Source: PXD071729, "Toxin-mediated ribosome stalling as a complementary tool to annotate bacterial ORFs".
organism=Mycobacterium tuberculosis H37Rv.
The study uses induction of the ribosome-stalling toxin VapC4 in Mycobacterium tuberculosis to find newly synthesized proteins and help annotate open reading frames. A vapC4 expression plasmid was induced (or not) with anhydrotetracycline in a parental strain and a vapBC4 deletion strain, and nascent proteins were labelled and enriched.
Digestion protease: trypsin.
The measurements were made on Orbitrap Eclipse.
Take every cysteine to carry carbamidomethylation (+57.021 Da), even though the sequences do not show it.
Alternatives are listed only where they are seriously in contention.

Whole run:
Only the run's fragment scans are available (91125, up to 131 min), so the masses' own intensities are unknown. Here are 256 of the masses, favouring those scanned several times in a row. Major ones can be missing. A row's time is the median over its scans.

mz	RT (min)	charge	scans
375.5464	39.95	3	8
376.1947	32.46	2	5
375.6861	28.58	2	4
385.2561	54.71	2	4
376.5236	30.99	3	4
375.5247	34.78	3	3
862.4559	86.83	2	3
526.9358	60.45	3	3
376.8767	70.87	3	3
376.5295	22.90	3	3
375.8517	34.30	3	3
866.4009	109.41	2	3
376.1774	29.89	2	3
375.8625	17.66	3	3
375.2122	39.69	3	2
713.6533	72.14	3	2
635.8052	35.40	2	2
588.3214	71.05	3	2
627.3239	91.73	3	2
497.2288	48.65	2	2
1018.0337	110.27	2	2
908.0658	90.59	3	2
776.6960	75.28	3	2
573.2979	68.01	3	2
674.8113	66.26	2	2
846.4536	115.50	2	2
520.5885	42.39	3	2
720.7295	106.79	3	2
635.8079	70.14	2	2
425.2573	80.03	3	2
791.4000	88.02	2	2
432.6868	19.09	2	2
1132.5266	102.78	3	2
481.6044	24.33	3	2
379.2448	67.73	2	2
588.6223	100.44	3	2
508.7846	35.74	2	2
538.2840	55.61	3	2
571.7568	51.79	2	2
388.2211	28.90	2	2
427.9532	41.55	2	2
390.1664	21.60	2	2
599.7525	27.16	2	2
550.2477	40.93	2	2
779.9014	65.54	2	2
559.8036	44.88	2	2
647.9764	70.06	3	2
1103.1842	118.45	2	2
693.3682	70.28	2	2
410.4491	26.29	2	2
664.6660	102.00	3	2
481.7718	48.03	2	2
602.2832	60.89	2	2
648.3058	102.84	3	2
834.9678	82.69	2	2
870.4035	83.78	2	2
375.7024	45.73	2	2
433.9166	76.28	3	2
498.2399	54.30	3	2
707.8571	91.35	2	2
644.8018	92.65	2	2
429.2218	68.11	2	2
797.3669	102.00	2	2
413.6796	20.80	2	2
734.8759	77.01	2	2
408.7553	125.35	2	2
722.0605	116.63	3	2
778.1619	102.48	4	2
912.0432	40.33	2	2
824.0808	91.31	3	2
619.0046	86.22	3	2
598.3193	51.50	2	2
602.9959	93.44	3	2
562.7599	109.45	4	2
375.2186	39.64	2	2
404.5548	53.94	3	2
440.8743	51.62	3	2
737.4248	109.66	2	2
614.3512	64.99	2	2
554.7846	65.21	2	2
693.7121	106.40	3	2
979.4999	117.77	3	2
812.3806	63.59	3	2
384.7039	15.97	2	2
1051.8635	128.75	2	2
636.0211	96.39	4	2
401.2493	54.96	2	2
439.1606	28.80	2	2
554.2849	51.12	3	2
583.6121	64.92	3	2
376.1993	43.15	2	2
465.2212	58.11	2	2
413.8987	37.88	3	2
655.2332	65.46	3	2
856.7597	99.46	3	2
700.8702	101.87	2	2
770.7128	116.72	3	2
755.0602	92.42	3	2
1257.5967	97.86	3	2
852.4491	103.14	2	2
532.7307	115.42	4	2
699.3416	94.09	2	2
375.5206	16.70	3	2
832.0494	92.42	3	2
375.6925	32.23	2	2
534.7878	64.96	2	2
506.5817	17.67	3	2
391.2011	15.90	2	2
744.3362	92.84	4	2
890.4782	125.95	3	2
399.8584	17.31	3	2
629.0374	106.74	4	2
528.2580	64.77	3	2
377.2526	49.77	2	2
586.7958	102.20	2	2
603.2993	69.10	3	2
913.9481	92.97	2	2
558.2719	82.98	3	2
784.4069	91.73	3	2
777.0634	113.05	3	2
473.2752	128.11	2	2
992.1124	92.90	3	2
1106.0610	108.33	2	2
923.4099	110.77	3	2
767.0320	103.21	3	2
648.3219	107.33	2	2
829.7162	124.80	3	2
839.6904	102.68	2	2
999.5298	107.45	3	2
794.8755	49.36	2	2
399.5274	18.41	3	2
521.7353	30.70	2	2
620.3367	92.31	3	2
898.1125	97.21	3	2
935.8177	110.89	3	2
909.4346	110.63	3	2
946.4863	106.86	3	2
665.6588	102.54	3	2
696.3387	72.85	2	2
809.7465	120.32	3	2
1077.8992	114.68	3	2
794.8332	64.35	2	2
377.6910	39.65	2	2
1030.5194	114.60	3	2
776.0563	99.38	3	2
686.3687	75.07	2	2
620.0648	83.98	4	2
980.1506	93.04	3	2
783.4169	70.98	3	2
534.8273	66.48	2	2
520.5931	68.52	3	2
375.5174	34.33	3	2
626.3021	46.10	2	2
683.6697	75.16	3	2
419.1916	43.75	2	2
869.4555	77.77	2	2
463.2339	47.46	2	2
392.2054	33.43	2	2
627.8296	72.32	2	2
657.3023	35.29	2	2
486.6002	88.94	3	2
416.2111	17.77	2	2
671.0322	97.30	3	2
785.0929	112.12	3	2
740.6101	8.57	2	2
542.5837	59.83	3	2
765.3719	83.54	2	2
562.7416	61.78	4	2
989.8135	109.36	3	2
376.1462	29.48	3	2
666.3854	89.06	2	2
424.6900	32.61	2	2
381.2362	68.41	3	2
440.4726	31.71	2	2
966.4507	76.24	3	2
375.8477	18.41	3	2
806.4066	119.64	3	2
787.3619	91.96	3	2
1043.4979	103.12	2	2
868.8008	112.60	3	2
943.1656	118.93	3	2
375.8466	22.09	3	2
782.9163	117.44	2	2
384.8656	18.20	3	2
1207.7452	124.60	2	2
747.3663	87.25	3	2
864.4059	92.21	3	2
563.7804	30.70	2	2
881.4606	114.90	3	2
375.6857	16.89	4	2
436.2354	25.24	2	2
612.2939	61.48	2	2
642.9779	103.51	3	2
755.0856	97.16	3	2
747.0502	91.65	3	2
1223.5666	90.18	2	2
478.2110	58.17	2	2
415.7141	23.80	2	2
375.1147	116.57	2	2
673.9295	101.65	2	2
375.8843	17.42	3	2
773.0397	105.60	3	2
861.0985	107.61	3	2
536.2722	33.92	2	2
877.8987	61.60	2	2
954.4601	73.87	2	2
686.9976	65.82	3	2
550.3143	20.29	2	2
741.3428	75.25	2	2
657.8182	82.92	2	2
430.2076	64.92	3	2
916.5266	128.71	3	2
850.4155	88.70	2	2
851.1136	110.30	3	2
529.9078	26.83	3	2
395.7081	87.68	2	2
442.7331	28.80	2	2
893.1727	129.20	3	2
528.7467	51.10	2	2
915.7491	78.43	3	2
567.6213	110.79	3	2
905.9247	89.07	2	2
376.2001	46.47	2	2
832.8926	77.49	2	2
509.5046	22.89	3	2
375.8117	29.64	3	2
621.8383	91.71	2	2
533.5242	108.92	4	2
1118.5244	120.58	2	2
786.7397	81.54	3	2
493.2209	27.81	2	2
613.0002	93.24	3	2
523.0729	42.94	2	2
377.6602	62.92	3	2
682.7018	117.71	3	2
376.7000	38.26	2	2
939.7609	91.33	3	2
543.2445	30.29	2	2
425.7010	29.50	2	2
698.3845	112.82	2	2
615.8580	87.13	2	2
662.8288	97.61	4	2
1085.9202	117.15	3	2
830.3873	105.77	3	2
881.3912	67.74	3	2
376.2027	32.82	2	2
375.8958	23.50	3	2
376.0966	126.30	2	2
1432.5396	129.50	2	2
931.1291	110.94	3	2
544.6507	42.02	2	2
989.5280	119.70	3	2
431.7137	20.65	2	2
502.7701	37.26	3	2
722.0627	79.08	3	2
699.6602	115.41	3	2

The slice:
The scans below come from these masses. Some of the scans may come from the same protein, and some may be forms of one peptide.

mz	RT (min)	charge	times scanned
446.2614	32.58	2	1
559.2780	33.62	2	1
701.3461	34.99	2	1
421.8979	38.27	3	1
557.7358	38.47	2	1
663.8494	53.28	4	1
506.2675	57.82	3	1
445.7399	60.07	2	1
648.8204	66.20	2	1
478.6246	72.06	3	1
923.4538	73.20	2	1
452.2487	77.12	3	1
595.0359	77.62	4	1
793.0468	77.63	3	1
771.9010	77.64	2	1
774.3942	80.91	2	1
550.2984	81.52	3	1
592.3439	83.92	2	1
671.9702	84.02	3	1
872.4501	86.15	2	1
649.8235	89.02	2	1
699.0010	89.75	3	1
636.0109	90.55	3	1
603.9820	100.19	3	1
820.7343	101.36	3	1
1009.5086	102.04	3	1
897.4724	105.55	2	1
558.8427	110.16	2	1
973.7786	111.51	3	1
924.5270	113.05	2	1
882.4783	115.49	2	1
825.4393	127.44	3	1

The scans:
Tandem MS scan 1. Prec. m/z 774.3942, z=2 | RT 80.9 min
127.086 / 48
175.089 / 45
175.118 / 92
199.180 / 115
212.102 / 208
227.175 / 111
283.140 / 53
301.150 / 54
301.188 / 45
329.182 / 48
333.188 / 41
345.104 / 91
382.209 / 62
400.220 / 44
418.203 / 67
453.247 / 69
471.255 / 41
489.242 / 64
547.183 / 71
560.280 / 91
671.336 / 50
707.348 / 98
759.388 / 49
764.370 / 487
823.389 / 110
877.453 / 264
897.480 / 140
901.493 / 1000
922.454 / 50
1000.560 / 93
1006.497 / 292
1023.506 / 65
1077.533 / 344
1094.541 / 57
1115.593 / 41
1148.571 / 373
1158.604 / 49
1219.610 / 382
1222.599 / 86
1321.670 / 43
Candidates, best first:
* GTAVAAAELGFAAGADR, probability 99%
Peak labels: 175.118 y1 | 212.102 b3-H2O | 301.188 a4 | 329.182 b4 | 382.209 b5-H2O | 400.220 b5 | 418.203 y4 | 453.247 b6-H2O | 471.255 b6 | 489.242 y5 | 560.280 y6 | 671.336 b8 | 707.348 y7 | 764.370 y8 | 877.453 y9 | 1006.497 y10 | 1077.533 y11 | 1148.571 y12 | 1219.610 y13
Likely also present: LLVGAATVAVEETM[Oxidation]K [z=2] - 227.175 b2 | 823.389 y7 | 922.454 y8 | 1023.506 y9 | 1094.541 y10 | 1222.599 y12 | 1321.670 y13

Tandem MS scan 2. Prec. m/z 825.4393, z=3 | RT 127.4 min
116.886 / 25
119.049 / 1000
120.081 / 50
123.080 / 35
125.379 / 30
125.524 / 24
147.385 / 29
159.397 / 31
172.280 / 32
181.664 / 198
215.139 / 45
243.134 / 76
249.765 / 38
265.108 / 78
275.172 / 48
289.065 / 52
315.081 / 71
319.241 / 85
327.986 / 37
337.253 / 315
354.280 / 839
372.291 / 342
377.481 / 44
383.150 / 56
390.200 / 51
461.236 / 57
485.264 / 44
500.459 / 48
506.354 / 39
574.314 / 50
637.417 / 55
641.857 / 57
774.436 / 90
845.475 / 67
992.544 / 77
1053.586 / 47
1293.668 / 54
Candidates, best first:
* ELLELVAADVESGGVFASILADQK, probability 90%
Peak labels: 120.081 immonium F | 215.139 a2 | 243.134 b2 | 275.172 y2 | 390.200 y3 | 461.236 y4 | 485.264 b4 | 774.436 y7 | 845.475 y8 | 992.544 y9 | 1053.586 b10

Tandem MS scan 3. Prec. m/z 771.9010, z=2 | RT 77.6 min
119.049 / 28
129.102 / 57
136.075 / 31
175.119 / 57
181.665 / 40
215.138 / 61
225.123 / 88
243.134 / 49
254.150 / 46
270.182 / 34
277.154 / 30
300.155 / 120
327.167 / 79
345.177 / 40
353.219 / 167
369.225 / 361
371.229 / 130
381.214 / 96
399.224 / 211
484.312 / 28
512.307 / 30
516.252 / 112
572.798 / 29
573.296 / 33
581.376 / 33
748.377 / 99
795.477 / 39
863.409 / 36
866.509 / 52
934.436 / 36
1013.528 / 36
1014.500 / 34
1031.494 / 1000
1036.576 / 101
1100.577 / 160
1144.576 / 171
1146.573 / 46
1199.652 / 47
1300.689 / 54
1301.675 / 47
Candidates, best first:
* ELGVIPADCQLTAR, probability 99%
Peak labels: 175.119 y1 | 215.138 a2 | 225.123 b2-H2O | 243.134 b2 | 270.182 internal-LGV | 300.155 b3 | 371.229 a4 | 381.214 b4-H2O | 399.224 b4 | 484.312 a5 | 512.307 b5 | 516.252 y9++ | 572.798 y10++ | 573.296 y10++ iso1 | 748.377 y6 | 863.409 y7 | 934.436 y8 | 1031.494 y9 | 1144.576 y10
Likely also present: SGVTVSM[Oxidation]ADVLVPPR [z=2] - 345.177 b4 | 369.225 y3 | 581.376 y5 | 795.477 y7 | 866.509 y8 | 1100.577 y10 | 1199.652 y11 | 1300.689 y12

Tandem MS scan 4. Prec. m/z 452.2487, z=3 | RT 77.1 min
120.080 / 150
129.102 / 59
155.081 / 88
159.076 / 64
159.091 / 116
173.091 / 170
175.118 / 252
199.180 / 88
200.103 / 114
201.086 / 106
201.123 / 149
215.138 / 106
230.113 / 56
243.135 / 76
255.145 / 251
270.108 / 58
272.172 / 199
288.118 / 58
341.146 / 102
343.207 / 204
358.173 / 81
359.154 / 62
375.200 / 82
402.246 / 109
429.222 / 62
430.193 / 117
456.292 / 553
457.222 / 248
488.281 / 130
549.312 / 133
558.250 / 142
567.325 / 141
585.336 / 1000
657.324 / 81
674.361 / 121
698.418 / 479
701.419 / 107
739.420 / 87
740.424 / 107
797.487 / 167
Candidates, best first:
* AESAAQVIELAPR, probability 99%
Peak labels: 159.076 internal-SA | 173.091 a2 | 175.118 y1 | 200.103 internal-AQ | 201.086 b2 | 215.138 internal-IE-CO | 230.113 internal-SAA | 243.135 internal-IE | 255.145 y2-NH3 | 270.108 b3-H2O | 272.172 y2 | 288.118 b3 | 341.146 b4-H2O | 343.207 y3 | 358.173 internal-SAAQ | 359.154 b4 | 430.193 b5 | 456.292 y4 | 558.250 b6 | 567.325 y5-H2O | 585.336 y5 | 657.324 b7 | 698.418 y6 | 797.487 y7

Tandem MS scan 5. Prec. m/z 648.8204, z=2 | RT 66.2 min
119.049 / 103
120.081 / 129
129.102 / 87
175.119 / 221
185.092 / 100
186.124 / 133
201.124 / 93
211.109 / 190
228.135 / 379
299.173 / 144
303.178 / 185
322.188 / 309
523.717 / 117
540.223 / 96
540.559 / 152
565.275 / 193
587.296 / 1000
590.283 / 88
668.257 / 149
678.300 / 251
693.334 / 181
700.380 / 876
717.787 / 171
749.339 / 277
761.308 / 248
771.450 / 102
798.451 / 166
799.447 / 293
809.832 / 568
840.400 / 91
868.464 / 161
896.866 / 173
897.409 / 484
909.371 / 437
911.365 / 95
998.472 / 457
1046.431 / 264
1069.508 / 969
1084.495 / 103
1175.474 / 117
Candidates, best first:
* VQATGFQFDAGR, probability 99%
Peak labels: 120.081 immonium F | 175.119 y1 | 211.109 b2-NH3 | 228.135 b2 | 299.173 b3 | 303.178 y3 | 565.275 y5 | 590.283 y11-H2O++ | 693.334 y6 | 840.400 y7 | 998.472 y9 | 1069.508 y10
Likely also present: ARPFDLVSSPSVCEHCASGCAQR [z=4] - 587.296 b5 | 678.300 y6 | 700.380 b6 | 749.339 y7 | 799.447 b7 | 909.371 y8 | 1046.431 y9 | 1175.474 y10

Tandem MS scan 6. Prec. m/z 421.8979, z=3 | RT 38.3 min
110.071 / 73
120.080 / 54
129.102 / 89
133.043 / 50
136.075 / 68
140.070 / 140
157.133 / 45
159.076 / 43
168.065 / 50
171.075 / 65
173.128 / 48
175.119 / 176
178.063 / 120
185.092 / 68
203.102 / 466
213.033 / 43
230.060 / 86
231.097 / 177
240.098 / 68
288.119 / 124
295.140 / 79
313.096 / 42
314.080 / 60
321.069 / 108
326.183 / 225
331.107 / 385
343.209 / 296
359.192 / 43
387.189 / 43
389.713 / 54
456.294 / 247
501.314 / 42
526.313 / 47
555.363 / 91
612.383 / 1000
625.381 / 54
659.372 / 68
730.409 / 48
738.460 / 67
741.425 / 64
Candidates, best first:
* TGTEHLVHTLR, probability 90%
Peak labels: 110.071 immonium H | 159.076 b2 | 175.119 y1 | 526.313 y4 | 625.381 y5 | 738.460 y6
Likely also present: TEGVIPAR [z=2] - 231.097 b2 | 288.119 b3 | 343.209 y3 | 387.189 b4 | 456.294 y4 | 555.363 y5 | 612.383 y6 | 741.425 y7

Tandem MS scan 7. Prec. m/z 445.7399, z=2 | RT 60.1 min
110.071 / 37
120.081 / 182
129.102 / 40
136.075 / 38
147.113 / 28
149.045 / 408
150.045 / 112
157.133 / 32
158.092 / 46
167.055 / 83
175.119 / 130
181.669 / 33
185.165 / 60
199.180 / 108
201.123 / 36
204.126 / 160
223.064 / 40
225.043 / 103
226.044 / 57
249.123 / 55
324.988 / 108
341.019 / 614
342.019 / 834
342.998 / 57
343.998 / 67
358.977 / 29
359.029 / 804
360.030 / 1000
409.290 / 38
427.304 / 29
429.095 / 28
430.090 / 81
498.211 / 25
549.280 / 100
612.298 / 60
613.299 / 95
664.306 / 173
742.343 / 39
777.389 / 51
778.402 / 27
Candidates, best first:
* IIDWSTR, probability 90%
Peak labels: 158.092 y1-NH3 | 175.119 y1 | 199.180 a2 | 549.280 y4 | 664.306 y5 | 777.389 y6

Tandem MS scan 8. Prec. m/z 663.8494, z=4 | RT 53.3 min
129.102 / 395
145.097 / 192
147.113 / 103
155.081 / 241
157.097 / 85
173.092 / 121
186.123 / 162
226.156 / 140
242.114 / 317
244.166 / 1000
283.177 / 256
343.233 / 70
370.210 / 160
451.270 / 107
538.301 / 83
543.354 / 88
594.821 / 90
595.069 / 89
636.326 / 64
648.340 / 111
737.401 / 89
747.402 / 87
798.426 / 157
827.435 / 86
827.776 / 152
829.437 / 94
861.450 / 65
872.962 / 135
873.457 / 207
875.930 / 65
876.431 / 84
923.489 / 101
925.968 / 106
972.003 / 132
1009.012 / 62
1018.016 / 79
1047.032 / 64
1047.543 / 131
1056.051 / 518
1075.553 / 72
Candidates, best first:
* ATSPGKPAPTSGQYRPVGGGNEVTVPK, probability 90%
Peak labels: 129.102 y1-H2O | 145.097 a2 | 147.113 y1 | 155.081 b2-H2O | 157.097 internal-VG | 173.092 b2 | 186.123 internal-GK | 226.156 y2-H2O | 242.114 b3-H2O | 244.166 y2 | 283.177 internal-PGK | 343.233 y3 | 370.210 internal-SPGK | 451.270 internal-PGKPA | 543.354 y5 | 648.340 y19+++ | 798.426 y24+++ | 827.435 y25+++ | 827.776 y25+++ iso1 | 829.437 y16++ | 872.962 y17++ | 873.457 y17++ iso1 | 972.003 y19++ | 1047.543 y21-NH3++ | 1056.051 y21++

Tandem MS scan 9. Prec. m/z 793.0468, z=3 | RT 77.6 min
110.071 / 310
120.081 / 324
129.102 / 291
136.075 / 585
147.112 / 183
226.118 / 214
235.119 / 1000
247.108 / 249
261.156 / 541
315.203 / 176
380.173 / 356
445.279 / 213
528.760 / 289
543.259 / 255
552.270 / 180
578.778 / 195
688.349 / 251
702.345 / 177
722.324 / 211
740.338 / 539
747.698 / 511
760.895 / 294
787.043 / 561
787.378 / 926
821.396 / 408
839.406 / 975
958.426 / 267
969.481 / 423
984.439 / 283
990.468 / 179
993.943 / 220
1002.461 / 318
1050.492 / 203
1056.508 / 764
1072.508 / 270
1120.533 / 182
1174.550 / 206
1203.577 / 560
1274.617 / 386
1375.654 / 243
Candidates, best first:
* HPYGGDLVYTAFSGSHQDAINK, probability 99%
Peak labels: 110.071 immonium H | 120.081 immonium F | 129.102 y1-H2O | 136.075 immonium Y | 147.112 y1 | 235.119 b2 | 261.156 y2 | 380.173 b3-H2O | 445.279 y4 | 528.760 y10++ | 543.259 b10-H2O++ | 552.270 b10++ | 578.778 b11-H2O++ | 722.324 b7-H2O | 740.338 b7 | 787.043 precursor-H2O+++ | 787.378 precursor-NH3+++ | 821.396 b8-H2O | 839.406 b8 | 958.426 b18-NH3++ | 969.481 y9 | 984.439 b9-H2O | 990.468 y19++ | 993.943 b19-NH3++ | 1002.461 b9 | 1050.492 b20-NH3++ | 1056.508 y10 | 1120.533 y21++ | 1174.550 b11 | 1203.577 y11 | 1274.617 y12 | 1375.654 y13

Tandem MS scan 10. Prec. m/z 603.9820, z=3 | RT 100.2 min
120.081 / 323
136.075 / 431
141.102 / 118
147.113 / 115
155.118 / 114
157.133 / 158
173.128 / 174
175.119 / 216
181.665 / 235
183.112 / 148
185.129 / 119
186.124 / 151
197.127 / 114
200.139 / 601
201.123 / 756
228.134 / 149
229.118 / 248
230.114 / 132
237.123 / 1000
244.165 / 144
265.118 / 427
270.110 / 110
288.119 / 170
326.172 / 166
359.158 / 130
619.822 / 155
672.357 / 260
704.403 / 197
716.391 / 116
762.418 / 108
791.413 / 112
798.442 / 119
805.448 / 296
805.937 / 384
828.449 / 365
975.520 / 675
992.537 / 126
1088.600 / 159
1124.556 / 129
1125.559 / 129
Candidates, best first:
* DLEALAGTAYTTVM[Oxidation]LPK, probability 90%
Peak labels: 136.075 immonium Y | 147.113 y1 | 201.123 a2 | 229.118 b2 | 230.114 internal-AGT | 244.165 y2 | 704.403 y6 | 791.413 y15++ | 805.448 y7

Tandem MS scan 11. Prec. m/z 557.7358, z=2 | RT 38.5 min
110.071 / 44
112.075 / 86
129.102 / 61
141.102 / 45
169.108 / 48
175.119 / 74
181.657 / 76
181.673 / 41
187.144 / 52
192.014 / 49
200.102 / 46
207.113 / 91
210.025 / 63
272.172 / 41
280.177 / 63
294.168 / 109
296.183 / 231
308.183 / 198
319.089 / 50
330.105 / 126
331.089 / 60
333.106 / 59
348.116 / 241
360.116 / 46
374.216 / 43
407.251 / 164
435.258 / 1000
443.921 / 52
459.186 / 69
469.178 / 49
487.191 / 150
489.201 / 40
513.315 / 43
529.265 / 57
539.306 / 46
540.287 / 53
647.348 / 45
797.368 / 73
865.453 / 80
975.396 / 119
Candidates, best first: unknown

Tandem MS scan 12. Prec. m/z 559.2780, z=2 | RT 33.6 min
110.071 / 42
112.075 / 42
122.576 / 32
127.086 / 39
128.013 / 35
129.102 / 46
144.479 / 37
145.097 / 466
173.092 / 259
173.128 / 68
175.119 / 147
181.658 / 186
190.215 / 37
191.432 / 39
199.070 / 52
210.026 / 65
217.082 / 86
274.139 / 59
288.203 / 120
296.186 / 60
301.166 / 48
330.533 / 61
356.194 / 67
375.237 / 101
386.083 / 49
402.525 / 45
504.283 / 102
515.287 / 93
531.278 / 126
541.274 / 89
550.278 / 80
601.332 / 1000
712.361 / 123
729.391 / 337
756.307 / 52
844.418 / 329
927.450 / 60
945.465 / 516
Candidates, best first:
* TATDQPESLR, probability 99%
Peak labels: 145.097 a2 | 173.092 b2 | 175.119 y1 | 199.070 internal-TD-H2O | 217.082 internal-TD | 274.139 b3 | 288.203 y2 | 301.166 y5++ | 356.194 y6-H2O++ | 375.237 y3 | 504.283 y4 | 550.278 precursor-H2O++ | 601.332 y5 | 712.361 y6-NH3 | 729.391 y6 | 844.418 y7 | 927.450 y8-H2O | 945.465 y8

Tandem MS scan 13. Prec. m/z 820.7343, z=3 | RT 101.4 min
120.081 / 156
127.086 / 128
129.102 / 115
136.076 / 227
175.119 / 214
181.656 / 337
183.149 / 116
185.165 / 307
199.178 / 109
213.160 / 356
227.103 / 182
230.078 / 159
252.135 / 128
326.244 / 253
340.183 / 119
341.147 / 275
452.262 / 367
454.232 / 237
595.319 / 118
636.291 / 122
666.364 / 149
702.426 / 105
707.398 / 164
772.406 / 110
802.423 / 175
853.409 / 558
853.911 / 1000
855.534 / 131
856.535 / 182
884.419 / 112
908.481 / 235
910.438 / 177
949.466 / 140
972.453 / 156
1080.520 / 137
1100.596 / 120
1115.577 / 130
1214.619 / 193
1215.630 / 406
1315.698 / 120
Candidates, best first: unidentified

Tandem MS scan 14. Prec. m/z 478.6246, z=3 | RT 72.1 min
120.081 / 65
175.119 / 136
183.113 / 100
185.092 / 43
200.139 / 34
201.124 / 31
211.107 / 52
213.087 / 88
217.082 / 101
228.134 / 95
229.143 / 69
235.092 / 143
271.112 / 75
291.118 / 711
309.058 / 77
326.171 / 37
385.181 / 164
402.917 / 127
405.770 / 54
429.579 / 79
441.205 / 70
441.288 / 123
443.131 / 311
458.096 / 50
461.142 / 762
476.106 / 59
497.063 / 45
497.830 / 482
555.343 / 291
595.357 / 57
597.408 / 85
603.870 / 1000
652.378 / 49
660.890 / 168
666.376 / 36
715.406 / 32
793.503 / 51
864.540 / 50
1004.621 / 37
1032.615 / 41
Candidates, best first:
* INPDLAGRPVLIR, probability 99%
Peak labels: 175.119 y1 | 185.092 internal-PD-CO | 200.139 a2 | 211.107 b2-NH3 | 213.087 internal-PD | 228.134 b2 | 326.171 internal-PDL | 402.917 y11+++ | 405.770 y7++ | 441.288 y8++ | 497.830 y9++ | 555.343 y10++ | 595.357 y11-NH3++ | 597.408 y5 | 603.870 y11++ | 652.378 y12-NH3++ | 660.890 y12++ | 793.503 y7-NH3 | 864.540 y8-NH3

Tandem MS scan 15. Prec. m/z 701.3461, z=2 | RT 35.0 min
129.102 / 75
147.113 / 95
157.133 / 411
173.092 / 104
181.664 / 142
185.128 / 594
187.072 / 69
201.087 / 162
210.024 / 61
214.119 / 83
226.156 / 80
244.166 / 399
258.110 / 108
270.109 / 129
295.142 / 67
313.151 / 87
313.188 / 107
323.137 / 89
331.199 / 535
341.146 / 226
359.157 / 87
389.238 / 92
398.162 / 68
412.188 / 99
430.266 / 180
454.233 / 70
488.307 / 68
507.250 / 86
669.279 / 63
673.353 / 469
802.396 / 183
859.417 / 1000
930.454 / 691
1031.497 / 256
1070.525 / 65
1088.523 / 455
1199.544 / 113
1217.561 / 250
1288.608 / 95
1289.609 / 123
Candidates, best first:
* IAEGTAGEGGEVSPK, probability 99%
Peak labels: 129.102 y1-H2O | 147.113 y1 | 157.133 a2 | 173.092 internal-TA | 185.128 b2 | 187.072 internal-EG | 201.087 internal-AE | 226.156 y2-H2O | 244.166 y2 | 258.110 internal-AEG | 313.188 y3-H2O | 331.199 y3 | 359.157 internal-AEGT | 430.266 y4 | 454.233 b5-H2O | 507.250 y11-H2O++ | 673.353 y7 | 802.396 y8 | 859.417 y9 | 930.454 y10 | 1031.497 y11 | 1088.523 y12 | 1217.561 y13 | 1288.608 y14 | 1289.609 y14 iso1

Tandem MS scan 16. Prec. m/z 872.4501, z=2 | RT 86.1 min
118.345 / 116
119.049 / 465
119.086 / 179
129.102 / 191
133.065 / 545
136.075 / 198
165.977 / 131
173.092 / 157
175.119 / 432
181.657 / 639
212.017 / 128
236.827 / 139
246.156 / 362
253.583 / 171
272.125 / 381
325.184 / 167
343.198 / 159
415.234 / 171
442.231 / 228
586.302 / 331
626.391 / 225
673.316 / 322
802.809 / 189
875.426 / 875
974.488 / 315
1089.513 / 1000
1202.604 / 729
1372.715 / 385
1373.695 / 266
Candidates, best first:
* VDGVGLLDVTTSPQDAR picked at isotope +1, probability 99%
Peak labels: 175.119 y1 | 246.156 y2 | 272.125 b3 | 586.302 y5 | 673.316 y6 | 875.426 y8 | 974.488 y9 | 1089.513 y10 | 1202.604 y11 | 1372.715 y13

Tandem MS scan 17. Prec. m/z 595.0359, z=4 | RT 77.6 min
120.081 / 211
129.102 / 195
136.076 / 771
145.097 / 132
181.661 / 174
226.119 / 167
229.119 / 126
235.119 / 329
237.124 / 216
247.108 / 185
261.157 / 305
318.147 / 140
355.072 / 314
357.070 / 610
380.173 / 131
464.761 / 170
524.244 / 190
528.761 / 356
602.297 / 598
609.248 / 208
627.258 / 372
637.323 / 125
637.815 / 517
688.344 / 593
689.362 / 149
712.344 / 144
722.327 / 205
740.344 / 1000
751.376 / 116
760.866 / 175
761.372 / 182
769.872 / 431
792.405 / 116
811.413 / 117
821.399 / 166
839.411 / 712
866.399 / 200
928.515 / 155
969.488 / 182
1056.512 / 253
The same neutral mass as scan 9, at another charge and at about the same time. The peaks in common include scan 9's b2, b7, b8, y2, y9, y10 and y10++.
Candidates, best first:
* HPYGGDLVYTAFSGSHQDAINK, probability 90%
Peak labels: 120.081 immonium F | 129.102 y1-H2O | 136.076 immonium Y | 229.119 internal-DL | 235.119 b2 | 261.157 y2 | 318.147 internal-PYG | 380.173 b3-H2O | 528.761 y10++ | 602.297 y11++ | 609.248 b6-H2O | 627.258 b6 | 637.815 y12++ | 688.344 y13++ | 712.344 a7 | 722.327 b7-H2O | 740.344 b7 | 760.866 y14-H2O++ | 761.372 y14-H2O++ iso1 | 769.872 y14++ | 811.413 a8 | 821.399 b8-H2O | 839.411 b8 | 969.488 y9 | 1056.512 y10

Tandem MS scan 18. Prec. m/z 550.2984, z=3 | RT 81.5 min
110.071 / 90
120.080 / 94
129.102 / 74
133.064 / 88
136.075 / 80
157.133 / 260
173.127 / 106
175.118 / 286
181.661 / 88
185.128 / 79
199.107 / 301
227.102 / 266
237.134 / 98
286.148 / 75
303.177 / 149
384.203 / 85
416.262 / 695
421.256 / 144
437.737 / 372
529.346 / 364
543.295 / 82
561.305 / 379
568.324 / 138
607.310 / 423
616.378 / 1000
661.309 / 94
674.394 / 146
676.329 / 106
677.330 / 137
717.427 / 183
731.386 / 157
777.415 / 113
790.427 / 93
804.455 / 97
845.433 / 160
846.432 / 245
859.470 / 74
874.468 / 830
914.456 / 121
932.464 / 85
Candidates, best first:
* AIVHFYNSTSILQR, probability 99%
Peak labels: 110.071 immonium H | 120.080 immonium F | 136.075 immonium Y | 157.133 a2 | 175.118 y1 | 185.128 b2 | 237.134 internal-VH | 286.148 y2-NH3 | 303.177 y2 | 384.203 internal-VHF | 416.262 y3 | 421.256 b4 | 529.346 y4 | 568.324 b5 | 616.378 y5 | 717.427 y6 | 731.386 b6 | 804.455 y7 | 845.433 b7 | 914.456 b8-H2O | 932.464 b8

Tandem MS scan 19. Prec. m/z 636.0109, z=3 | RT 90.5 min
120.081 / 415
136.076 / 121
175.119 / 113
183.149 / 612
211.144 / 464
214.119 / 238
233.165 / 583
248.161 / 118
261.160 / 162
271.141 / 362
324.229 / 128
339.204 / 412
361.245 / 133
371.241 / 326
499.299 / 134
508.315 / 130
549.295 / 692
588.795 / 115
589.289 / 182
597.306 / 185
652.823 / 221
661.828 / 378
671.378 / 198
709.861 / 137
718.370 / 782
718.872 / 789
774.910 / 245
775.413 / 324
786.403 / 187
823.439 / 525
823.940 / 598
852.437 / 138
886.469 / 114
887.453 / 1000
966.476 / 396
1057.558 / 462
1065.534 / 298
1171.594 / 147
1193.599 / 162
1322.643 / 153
Candidates, best first:
* LFPLIEQVNTDHQPVR, probability 99%
Peak labels: 120.081 immonium F | 175.119 y1 | 183.149 internal-PL-CO | 211.144 internal-PL | 233.165 a2 | 261.160 b2 | 324.229 internal-PLI | 371.241 y3 | 499.299 y4 | 549.295 y14+++ | 588.795 y10-NH3++ | 597.306 y10++ | 652.823 y11-H2O++ | 661.828 y11++ | 709.861 y12-NH3++ | 718.370 y12++ | 718.872 y12++ iso1 | 774.910 y13++ | 775.413 y13++ iso1 | 823.439 y14++ | 823.940 y14++ iso1 | 852.437 y7 | 966.476 y8 | 1193.599 y10 | 1322.643 y11
Likely also present: VNGITDYFLTK [z=2] - 214.119 b2 | 248.161 y2 | 271.141 b3 | 361.245 y3 | 508.315 y4 | 671.378 y5 | 786.403 y6 | 887.453 y7 | 1057.558 y9 | 1171.594 y10

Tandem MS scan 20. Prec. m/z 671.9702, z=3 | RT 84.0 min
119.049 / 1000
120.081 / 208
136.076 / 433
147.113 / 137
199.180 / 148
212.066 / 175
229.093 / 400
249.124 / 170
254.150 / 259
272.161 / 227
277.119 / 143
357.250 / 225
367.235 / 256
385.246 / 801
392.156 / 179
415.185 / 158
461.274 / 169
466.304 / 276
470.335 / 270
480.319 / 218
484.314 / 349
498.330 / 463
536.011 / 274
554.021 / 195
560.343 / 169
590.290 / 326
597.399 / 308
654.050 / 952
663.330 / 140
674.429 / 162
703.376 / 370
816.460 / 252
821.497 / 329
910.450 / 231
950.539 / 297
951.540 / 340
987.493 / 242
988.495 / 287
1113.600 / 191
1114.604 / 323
Candidates, best first:
* FEYSPESYTGTELEYAK, probability 60%
Peak labels: 120.081 immonium F | 136.076 immonium Y | 147.113 y1 | 249.124 a2 | 277.119 b2 | 910.450 y8

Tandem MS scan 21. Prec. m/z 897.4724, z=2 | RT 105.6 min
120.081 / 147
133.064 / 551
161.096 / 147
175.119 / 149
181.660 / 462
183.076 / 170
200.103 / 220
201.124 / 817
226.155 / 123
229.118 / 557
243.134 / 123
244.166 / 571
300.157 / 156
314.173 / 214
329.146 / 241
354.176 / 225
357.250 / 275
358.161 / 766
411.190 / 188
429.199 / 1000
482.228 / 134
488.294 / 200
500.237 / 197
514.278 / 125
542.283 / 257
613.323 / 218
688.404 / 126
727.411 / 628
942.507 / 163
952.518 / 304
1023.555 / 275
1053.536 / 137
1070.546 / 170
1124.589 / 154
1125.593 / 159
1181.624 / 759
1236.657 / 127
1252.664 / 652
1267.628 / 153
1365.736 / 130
Against scan 10, this peptide measures about 15.99 Da lighter. Shared peaks include scan 10's b2 and y2. Moved by the same mass: that scan's y6 to 688.404.
Candidates, best first:
* DLEALAGTAYTTVMLPK, probability 99%
Peak labels: 201.124 a2 | 226.155 y2-H2O | 229.118 b2 | 243.134 internal-LE | 244.166 y2 | 314.173 internal-LEA | 357.250 y3 | 358.161 b3 | 411.190 b4-H2O | 429.199 b4 | 488.294 y4 | 542.283 b5 | 613.323 b6 | 688.404 y6 | 952.518 y8 | 1023.555 y9 | 1181.624 y11 | 1252.664 y12 | 1365.736 y13

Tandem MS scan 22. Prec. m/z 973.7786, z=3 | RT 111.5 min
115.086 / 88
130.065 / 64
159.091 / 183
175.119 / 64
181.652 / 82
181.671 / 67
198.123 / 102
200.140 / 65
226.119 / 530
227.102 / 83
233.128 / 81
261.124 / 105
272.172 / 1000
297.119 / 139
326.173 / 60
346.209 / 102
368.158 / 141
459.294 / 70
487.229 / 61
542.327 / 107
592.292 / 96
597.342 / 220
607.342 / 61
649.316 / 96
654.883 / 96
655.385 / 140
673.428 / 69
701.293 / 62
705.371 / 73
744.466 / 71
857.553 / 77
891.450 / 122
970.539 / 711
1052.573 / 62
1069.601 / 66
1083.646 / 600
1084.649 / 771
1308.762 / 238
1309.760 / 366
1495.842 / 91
Candidates, best first:
* LDADAADCDVDDM[Oxidation]LWQVPYLPIDPR, probability 60%
Peak labels: 159.091 immonium W | 175.119 y1 | 272.172 y2 | 326.173 internal-PID | 597.342 y5 | 970.539 y8 | 1052.573 y9-NH3 | 1069.601 y9
Likely also present: EQGAFEGPPPWNIGEPQPELATLIAAGK [z=3] - 346.209 y4 | 459.294 y5 | 673.428 y7 | 744.466 y8 | 857.553 y9 | 1083.646 y11 | 1308.762 y13

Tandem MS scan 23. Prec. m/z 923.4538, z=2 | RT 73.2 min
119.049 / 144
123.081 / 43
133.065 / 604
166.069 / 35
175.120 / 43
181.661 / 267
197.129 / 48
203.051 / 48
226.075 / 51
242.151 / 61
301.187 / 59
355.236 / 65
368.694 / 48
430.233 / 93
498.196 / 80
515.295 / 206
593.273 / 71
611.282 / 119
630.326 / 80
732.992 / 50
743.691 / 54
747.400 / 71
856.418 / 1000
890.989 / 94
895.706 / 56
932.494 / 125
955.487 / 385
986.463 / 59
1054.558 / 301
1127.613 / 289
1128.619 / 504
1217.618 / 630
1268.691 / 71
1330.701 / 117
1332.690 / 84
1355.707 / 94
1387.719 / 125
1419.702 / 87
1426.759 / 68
Candidates, best first:
* GADGGTGIYVVPEDGSPVR, probability 99%
Peak labels: 175.120 y1 | 197.129 internal-VP | 498.196 b7-H2O | 515.295 y5 | 611.282 b8-H2O | 630.326 y6 | 856.418 y8 | 955.487 y9 | 1054.558 y10 | 1217.618 y11 | 1330.701 y12 | 1387.719 y13

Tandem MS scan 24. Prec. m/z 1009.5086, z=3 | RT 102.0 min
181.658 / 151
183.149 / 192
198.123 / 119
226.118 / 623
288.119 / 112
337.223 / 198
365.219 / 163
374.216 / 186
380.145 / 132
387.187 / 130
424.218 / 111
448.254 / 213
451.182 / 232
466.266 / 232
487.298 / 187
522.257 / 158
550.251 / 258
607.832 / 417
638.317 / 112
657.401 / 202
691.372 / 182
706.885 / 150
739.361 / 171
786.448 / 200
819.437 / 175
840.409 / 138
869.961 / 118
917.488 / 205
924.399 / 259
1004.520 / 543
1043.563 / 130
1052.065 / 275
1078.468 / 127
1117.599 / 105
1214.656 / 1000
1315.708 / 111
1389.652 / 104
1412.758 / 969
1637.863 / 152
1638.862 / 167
Candidates, best first:
* YTDAVTTGDPGPITPQPTPLSMEAVLAQR, probability 99%
Peak labels: 198.123 internal-PQ-CO | 226.118 internal-PQ | 288.119 internal-TDA | 365.219 internal-PGPI | 374.216 y3 | 380.145 b3 | 387.187 internal-TDAV | 424.218 internal-TPQP | 451.182 b4 | 466.266 internal-PGPIT | 487.298 y4 | 522.257 a5 | 550.251 b5 | 607.832 y11++ | 657.401 y6 | 706.885 y13++ | 786.448 y7 | 819.437 y15++ | 869.961 y16++ | 917.488 y8 | 924.399 b9 | 1004.520 y9 | 1043.563 y20-NH3++ | 1052.065 y20++ | 1078.468 b11 | 1117.599 y10 | 1214.656 y11 | 1315.708 y12 | 1389.652 b14 | 1412.758 y13 | 1637.863 y15 | 1638.862 y15 iso1

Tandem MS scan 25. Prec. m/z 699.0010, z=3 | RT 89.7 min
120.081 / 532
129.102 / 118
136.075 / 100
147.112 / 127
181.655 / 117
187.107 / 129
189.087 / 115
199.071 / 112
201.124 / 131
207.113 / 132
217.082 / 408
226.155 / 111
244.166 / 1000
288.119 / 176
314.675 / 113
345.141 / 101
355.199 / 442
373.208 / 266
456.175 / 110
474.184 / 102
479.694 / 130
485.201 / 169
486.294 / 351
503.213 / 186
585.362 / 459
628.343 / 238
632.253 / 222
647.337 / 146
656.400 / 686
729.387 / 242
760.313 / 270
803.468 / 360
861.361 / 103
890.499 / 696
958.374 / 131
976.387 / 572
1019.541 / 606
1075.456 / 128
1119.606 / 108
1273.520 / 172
Candidates, best first: not identified
Part of the spectrum fits: TDASQEQTDVESFAVLEPK [z=3] - 147.112 y1 | 217.082 b2 | 244.166 y2 | 288.119 b3 | 373.208 y3 | 486.294 y4 | 503.213 b5 | 585.362 y5 | 632.253 b6 | 656.400 y6 | 760.313 b7 | 803.468 y7 | 861.361 b8 | 890.499 y8 | 976.387 b9 | 1019.541 y9 | 1075.456 b10

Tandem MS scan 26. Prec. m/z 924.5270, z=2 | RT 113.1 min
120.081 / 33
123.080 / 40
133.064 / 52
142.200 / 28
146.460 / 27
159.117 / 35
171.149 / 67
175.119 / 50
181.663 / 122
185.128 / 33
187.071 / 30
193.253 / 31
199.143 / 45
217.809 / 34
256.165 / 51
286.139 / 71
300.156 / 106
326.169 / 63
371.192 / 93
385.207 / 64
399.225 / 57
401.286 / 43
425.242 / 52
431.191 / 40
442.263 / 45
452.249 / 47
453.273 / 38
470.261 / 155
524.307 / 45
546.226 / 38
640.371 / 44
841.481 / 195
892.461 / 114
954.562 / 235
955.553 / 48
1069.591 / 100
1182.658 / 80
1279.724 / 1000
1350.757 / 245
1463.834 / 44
Candidates, best first:
* VVGELAPLDLPEVDLLR, probability 99%
Peak labels: 171.149 a2 | 175.119 y1 | 185.128 internal-LA | 187.071 internal-GE | 199.143 b2 | 256.165 b3 | 286.139 internal-VGE | 300.156 internal-GEL | 326.169 internal-PLD | 371.192 internal-GELA | 385.207 b4 | 399.225 internal-VGEL | 401.286 y3 | 640.371 y11++ | 841.481 y7 | 954.562 y8 | 1069.591 y9 | 1182.658 y10 | 1279.724 y11 | 1350.757 y12 | 1463.834 y13

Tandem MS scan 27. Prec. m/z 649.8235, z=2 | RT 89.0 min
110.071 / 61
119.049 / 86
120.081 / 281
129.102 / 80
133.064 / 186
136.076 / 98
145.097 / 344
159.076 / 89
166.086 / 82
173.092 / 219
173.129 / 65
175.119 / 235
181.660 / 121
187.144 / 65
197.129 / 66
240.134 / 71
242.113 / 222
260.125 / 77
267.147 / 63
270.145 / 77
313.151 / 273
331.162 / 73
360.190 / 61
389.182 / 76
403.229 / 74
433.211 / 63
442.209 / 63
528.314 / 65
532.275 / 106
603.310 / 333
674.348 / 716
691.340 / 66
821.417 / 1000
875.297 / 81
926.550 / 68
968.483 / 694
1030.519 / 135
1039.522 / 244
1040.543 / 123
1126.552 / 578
Candidates, best first:
* TASAFFAAELDR, probability 99%
Peak labels: 120.081 immonium F | 145.097 a2 | 159.076 internal-AS | 173.092 b2 | 175.119 y1 | 242.113 b3-H2O | 260.125 b3 | 313.151 b4-H2O | 331.162 b4 | 403.229 y3 | 532.275 y4 | 603.310 y5 | 674.348 y6 | 821.417 y7 | 968.483 y8 | 1039.522 y9 | 1126.552 y10

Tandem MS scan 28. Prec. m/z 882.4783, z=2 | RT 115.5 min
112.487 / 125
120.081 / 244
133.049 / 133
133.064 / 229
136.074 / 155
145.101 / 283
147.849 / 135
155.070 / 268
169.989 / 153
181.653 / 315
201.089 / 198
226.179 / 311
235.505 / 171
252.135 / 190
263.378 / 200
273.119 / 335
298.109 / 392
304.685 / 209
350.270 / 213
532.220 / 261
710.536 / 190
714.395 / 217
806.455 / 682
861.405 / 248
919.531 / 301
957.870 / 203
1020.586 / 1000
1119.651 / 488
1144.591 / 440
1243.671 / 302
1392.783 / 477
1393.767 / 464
Candidates, best first:
* TGNVCLVTLGLNLFSR, probability 90%
Peak labels: 120.081 immonium F | 273.119 b3 | 532.220 b5 | 806.455 y7 | 919.531 y8 | 1020.586 y9 | 1119.651 y10 | 1392.783 y12

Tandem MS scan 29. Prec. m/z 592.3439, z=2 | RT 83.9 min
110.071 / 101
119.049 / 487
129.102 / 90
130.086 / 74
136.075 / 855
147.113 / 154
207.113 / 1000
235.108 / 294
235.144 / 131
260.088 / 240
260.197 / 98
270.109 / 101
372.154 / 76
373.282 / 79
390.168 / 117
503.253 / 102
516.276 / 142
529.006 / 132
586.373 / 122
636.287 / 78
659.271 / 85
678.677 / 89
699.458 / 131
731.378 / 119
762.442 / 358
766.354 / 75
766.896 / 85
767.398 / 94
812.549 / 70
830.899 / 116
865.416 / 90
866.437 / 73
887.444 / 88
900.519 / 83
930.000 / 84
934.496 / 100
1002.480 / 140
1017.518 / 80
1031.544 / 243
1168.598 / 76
Candidates, best first:
* DQQLLGAIAVR, probability 90%
Peak labels: 372.154 b3 | 586.373 y6 | 699.458 y7 | 812.549 y8
Likely also present: AYVSGDLQAHGVHPGDPYELLK [z=4] - 147.113 y1 | 235.108 b2 | 260.197 y2 | 373.282 y3 | 762.442 y6 | 1031.544 y9 | 1168.598 y10

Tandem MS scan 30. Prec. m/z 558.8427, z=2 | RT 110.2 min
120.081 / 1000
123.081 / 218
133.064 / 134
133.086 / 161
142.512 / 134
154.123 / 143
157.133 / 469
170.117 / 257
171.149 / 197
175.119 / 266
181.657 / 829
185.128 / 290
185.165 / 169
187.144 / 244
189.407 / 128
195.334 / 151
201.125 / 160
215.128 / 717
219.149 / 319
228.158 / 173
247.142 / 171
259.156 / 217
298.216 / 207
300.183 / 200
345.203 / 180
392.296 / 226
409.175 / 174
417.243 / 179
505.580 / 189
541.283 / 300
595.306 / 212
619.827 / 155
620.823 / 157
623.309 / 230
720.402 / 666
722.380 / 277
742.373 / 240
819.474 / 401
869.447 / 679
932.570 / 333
Candidates, best first:
* ALLVW[Trp->Kynurenin]LLER, probability 90%
Peak labels: 157.133 a2 | 175.119 y1 | 185.128 b2 | 298.216 b3 | 417.243 y3 | 720.402 y5 | 819.474 y6 | 932.570 y7

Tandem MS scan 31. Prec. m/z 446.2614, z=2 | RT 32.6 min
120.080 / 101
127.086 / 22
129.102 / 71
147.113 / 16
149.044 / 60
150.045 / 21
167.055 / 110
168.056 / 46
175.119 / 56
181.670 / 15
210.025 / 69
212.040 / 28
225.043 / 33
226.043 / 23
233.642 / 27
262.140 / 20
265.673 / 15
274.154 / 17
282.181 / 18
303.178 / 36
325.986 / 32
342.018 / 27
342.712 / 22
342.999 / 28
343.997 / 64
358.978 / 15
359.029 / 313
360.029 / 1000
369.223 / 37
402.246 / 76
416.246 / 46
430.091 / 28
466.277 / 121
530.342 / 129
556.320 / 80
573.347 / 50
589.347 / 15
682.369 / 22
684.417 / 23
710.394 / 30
Candidates, best first:
* YARVVQR, probability 40%
Peak labels: 175.119 y1 | 303.178 y2 | 402.246 y3 | 589.347 b5

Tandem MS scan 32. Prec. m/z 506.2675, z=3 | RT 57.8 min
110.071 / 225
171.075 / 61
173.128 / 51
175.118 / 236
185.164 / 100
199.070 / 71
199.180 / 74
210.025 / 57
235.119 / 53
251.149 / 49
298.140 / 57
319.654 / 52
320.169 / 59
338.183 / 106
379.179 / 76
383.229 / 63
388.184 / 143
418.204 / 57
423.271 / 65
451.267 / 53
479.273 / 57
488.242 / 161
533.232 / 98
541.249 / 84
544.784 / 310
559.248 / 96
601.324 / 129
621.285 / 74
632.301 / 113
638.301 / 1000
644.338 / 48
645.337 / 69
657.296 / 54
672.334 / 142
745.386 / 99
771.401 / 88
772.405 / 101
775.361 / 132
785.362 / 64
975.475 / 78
Candidates, best first:
* ESVILSLHPHNDR, probability 99%
Peak labels: 110.071 immonium H | 175.118 y1 | 199.070 b2-H2O | 235.119 internal-HP | 251.149 internal-LH | 298.140 b3-H2O | 319.654 y5++ | 338.183 internal-SLH | 379.179 y6-H2O++ | 388.184 y6++ | 451.267 internal-LSLH | 488.242 y8++ | 541.249 y4 | 544.784 y9++ | 601.324 y10++ | 638.301 y5 | 775.361 y6 | 975.475 y8

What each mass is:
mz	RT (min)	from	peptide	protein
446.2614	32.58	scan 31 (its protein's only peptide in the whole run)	YARVVQR (only a guess)	Uncharacterized protein (A0A655FHP8), if the peptide is right (rests on one peptide)
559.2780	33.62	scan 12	TATDQPESLR	DUF2332 domain-containing protein (I6Y4G1)
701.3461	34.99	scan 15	IAEGTAGEGGEVSPK	leuA
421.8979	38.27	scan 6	TGTEHLVHTLR	DUF2332 domain-containing protein (I6Y4G1)
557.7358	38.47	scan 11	unassigned	-
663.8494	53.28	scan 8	ATSPGKPAPTSGQYRPVGGGNEVTVPK	Rv1954A
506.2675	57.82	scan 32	ESVILSLHPHNDR	leuA
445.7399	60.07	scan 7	IIDWSTR	ctpG
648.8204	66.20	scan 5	VQATGFQFDAGR	ctpG
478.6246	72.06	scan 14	INPDLAGRPVLIR	atsD
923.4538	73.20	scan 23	GADGGTGIYVVPEDGSPVR	argF
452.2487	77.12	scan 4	AESAAQVIELAPR	citE
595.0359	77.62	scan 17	HPYGGDLVYTAFSGSHQDAINK	leuA
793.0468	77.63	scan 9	HPYGGDLVYTAFSGSHQDAINK	leuA
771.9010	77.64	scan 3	ELGVIPADCQLTAR	atsD
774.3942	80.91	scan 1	GTAVAAAELGFAAGADR	leuA
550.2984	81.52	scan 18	AIVHFYNSTSILQR	leuA
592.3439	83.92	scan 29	DQQLLGAIAVR	ctpG
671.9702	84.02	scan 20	FEYSPESYTGTELEYAK (uncertain)	leuA, if the peptide is right
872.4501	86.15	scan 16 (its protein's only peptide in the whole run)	VDGVGLLDVTTSPQDAR picked at isotope +1	cobQ2 (rests on one peptide)
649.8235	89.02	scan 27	TASAFFAAELDR	Rv0795 (or a close relative)
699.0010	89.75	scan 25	unassigned	-
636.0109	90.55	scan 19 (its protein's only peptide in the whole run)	LFPLIEQVNTDHQPVR	relJ (rests on one peptide)
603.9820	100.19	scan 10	DLEALAGTAYTTVM[Oxidation]LPK	citE
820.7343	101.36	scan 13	unassigned	-
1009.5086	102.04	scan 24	YTDAVTTGDPGPITPQPTPLSMEAVLAQR	papA5
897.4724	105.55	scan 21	DLEALAGTAYTTVMLPK	citE
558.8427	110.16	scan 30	ALLVW[Trp->Kynurenin]LLER	argF
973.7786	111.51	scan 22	LDADAADCDVDDM[Oxidation]LWQVPYLPIDPR (uncertain)	leuA, if the peptide is right
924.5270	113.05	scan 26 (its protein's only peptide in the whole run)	VVGELAPLDLPEVDLLR	cobQ2 (rests on one peptide)
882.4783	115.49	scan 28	TGNVCLVTLGLNLFSR	leuA
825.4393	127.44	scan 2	ELLELVAADVESGGVFASILADQK	DUF2332 domain-containing protein (I6Y4G1)

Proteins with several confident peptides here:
- Scans 1, 9, 15, 17, 18, 28 and 32: 6 peptides of 2-isopropylmalate synthase (leuA, P9WQB3). These scans cover residues 164-177, 278-307, 319-334, 364-385 and 464-478 of its 644 residues. Scans 20 and 22 may belong here too.
- Scans 2, 6 and 12: 3 peptides of DUF2332 domain-containing protein (Rv0690c, I6Y4G1). These scans cover residues 2-12, 28-51 and 102-111 of its 349 residues.
- Scans 3 and 14: 2 peptides of Possible arylsulfatase AtsD (Aryl-sulfate sulphohydrolase) (Arylsulphatase) (atsD, I6XVW9). These scans cover residues 277-290 and 585-597 of its 787 residues.
- Scans 4, 10 and 21: 2 peptides of Citrate lyase subunit beta-like protein (citE, P9WPE1). These scans cover residues 76-105 of its 273 residues.
- Scans 5, 7 and 29: 3 peptides of Probable cation-transporting ATPase G (ctpG, P9WPS7). These scans cover residues 23-34, 108-114 and 570-580 of its 771 residues.
- Scans 16 and 26: 2 peptides of Lipid II isoglutaminyl synthase (glutamine-hydrolyzing) subunit GatD (cobQ2, I6XI14). These scans cover residues 108-124 and 208-224 of its 231 residues.
- Scans 23 and 30: 2 peptides of Multifunctional fusion protein (argF, A0A655IZ28). These scans cover residues 298-306 and 386-404 of its 486 residues.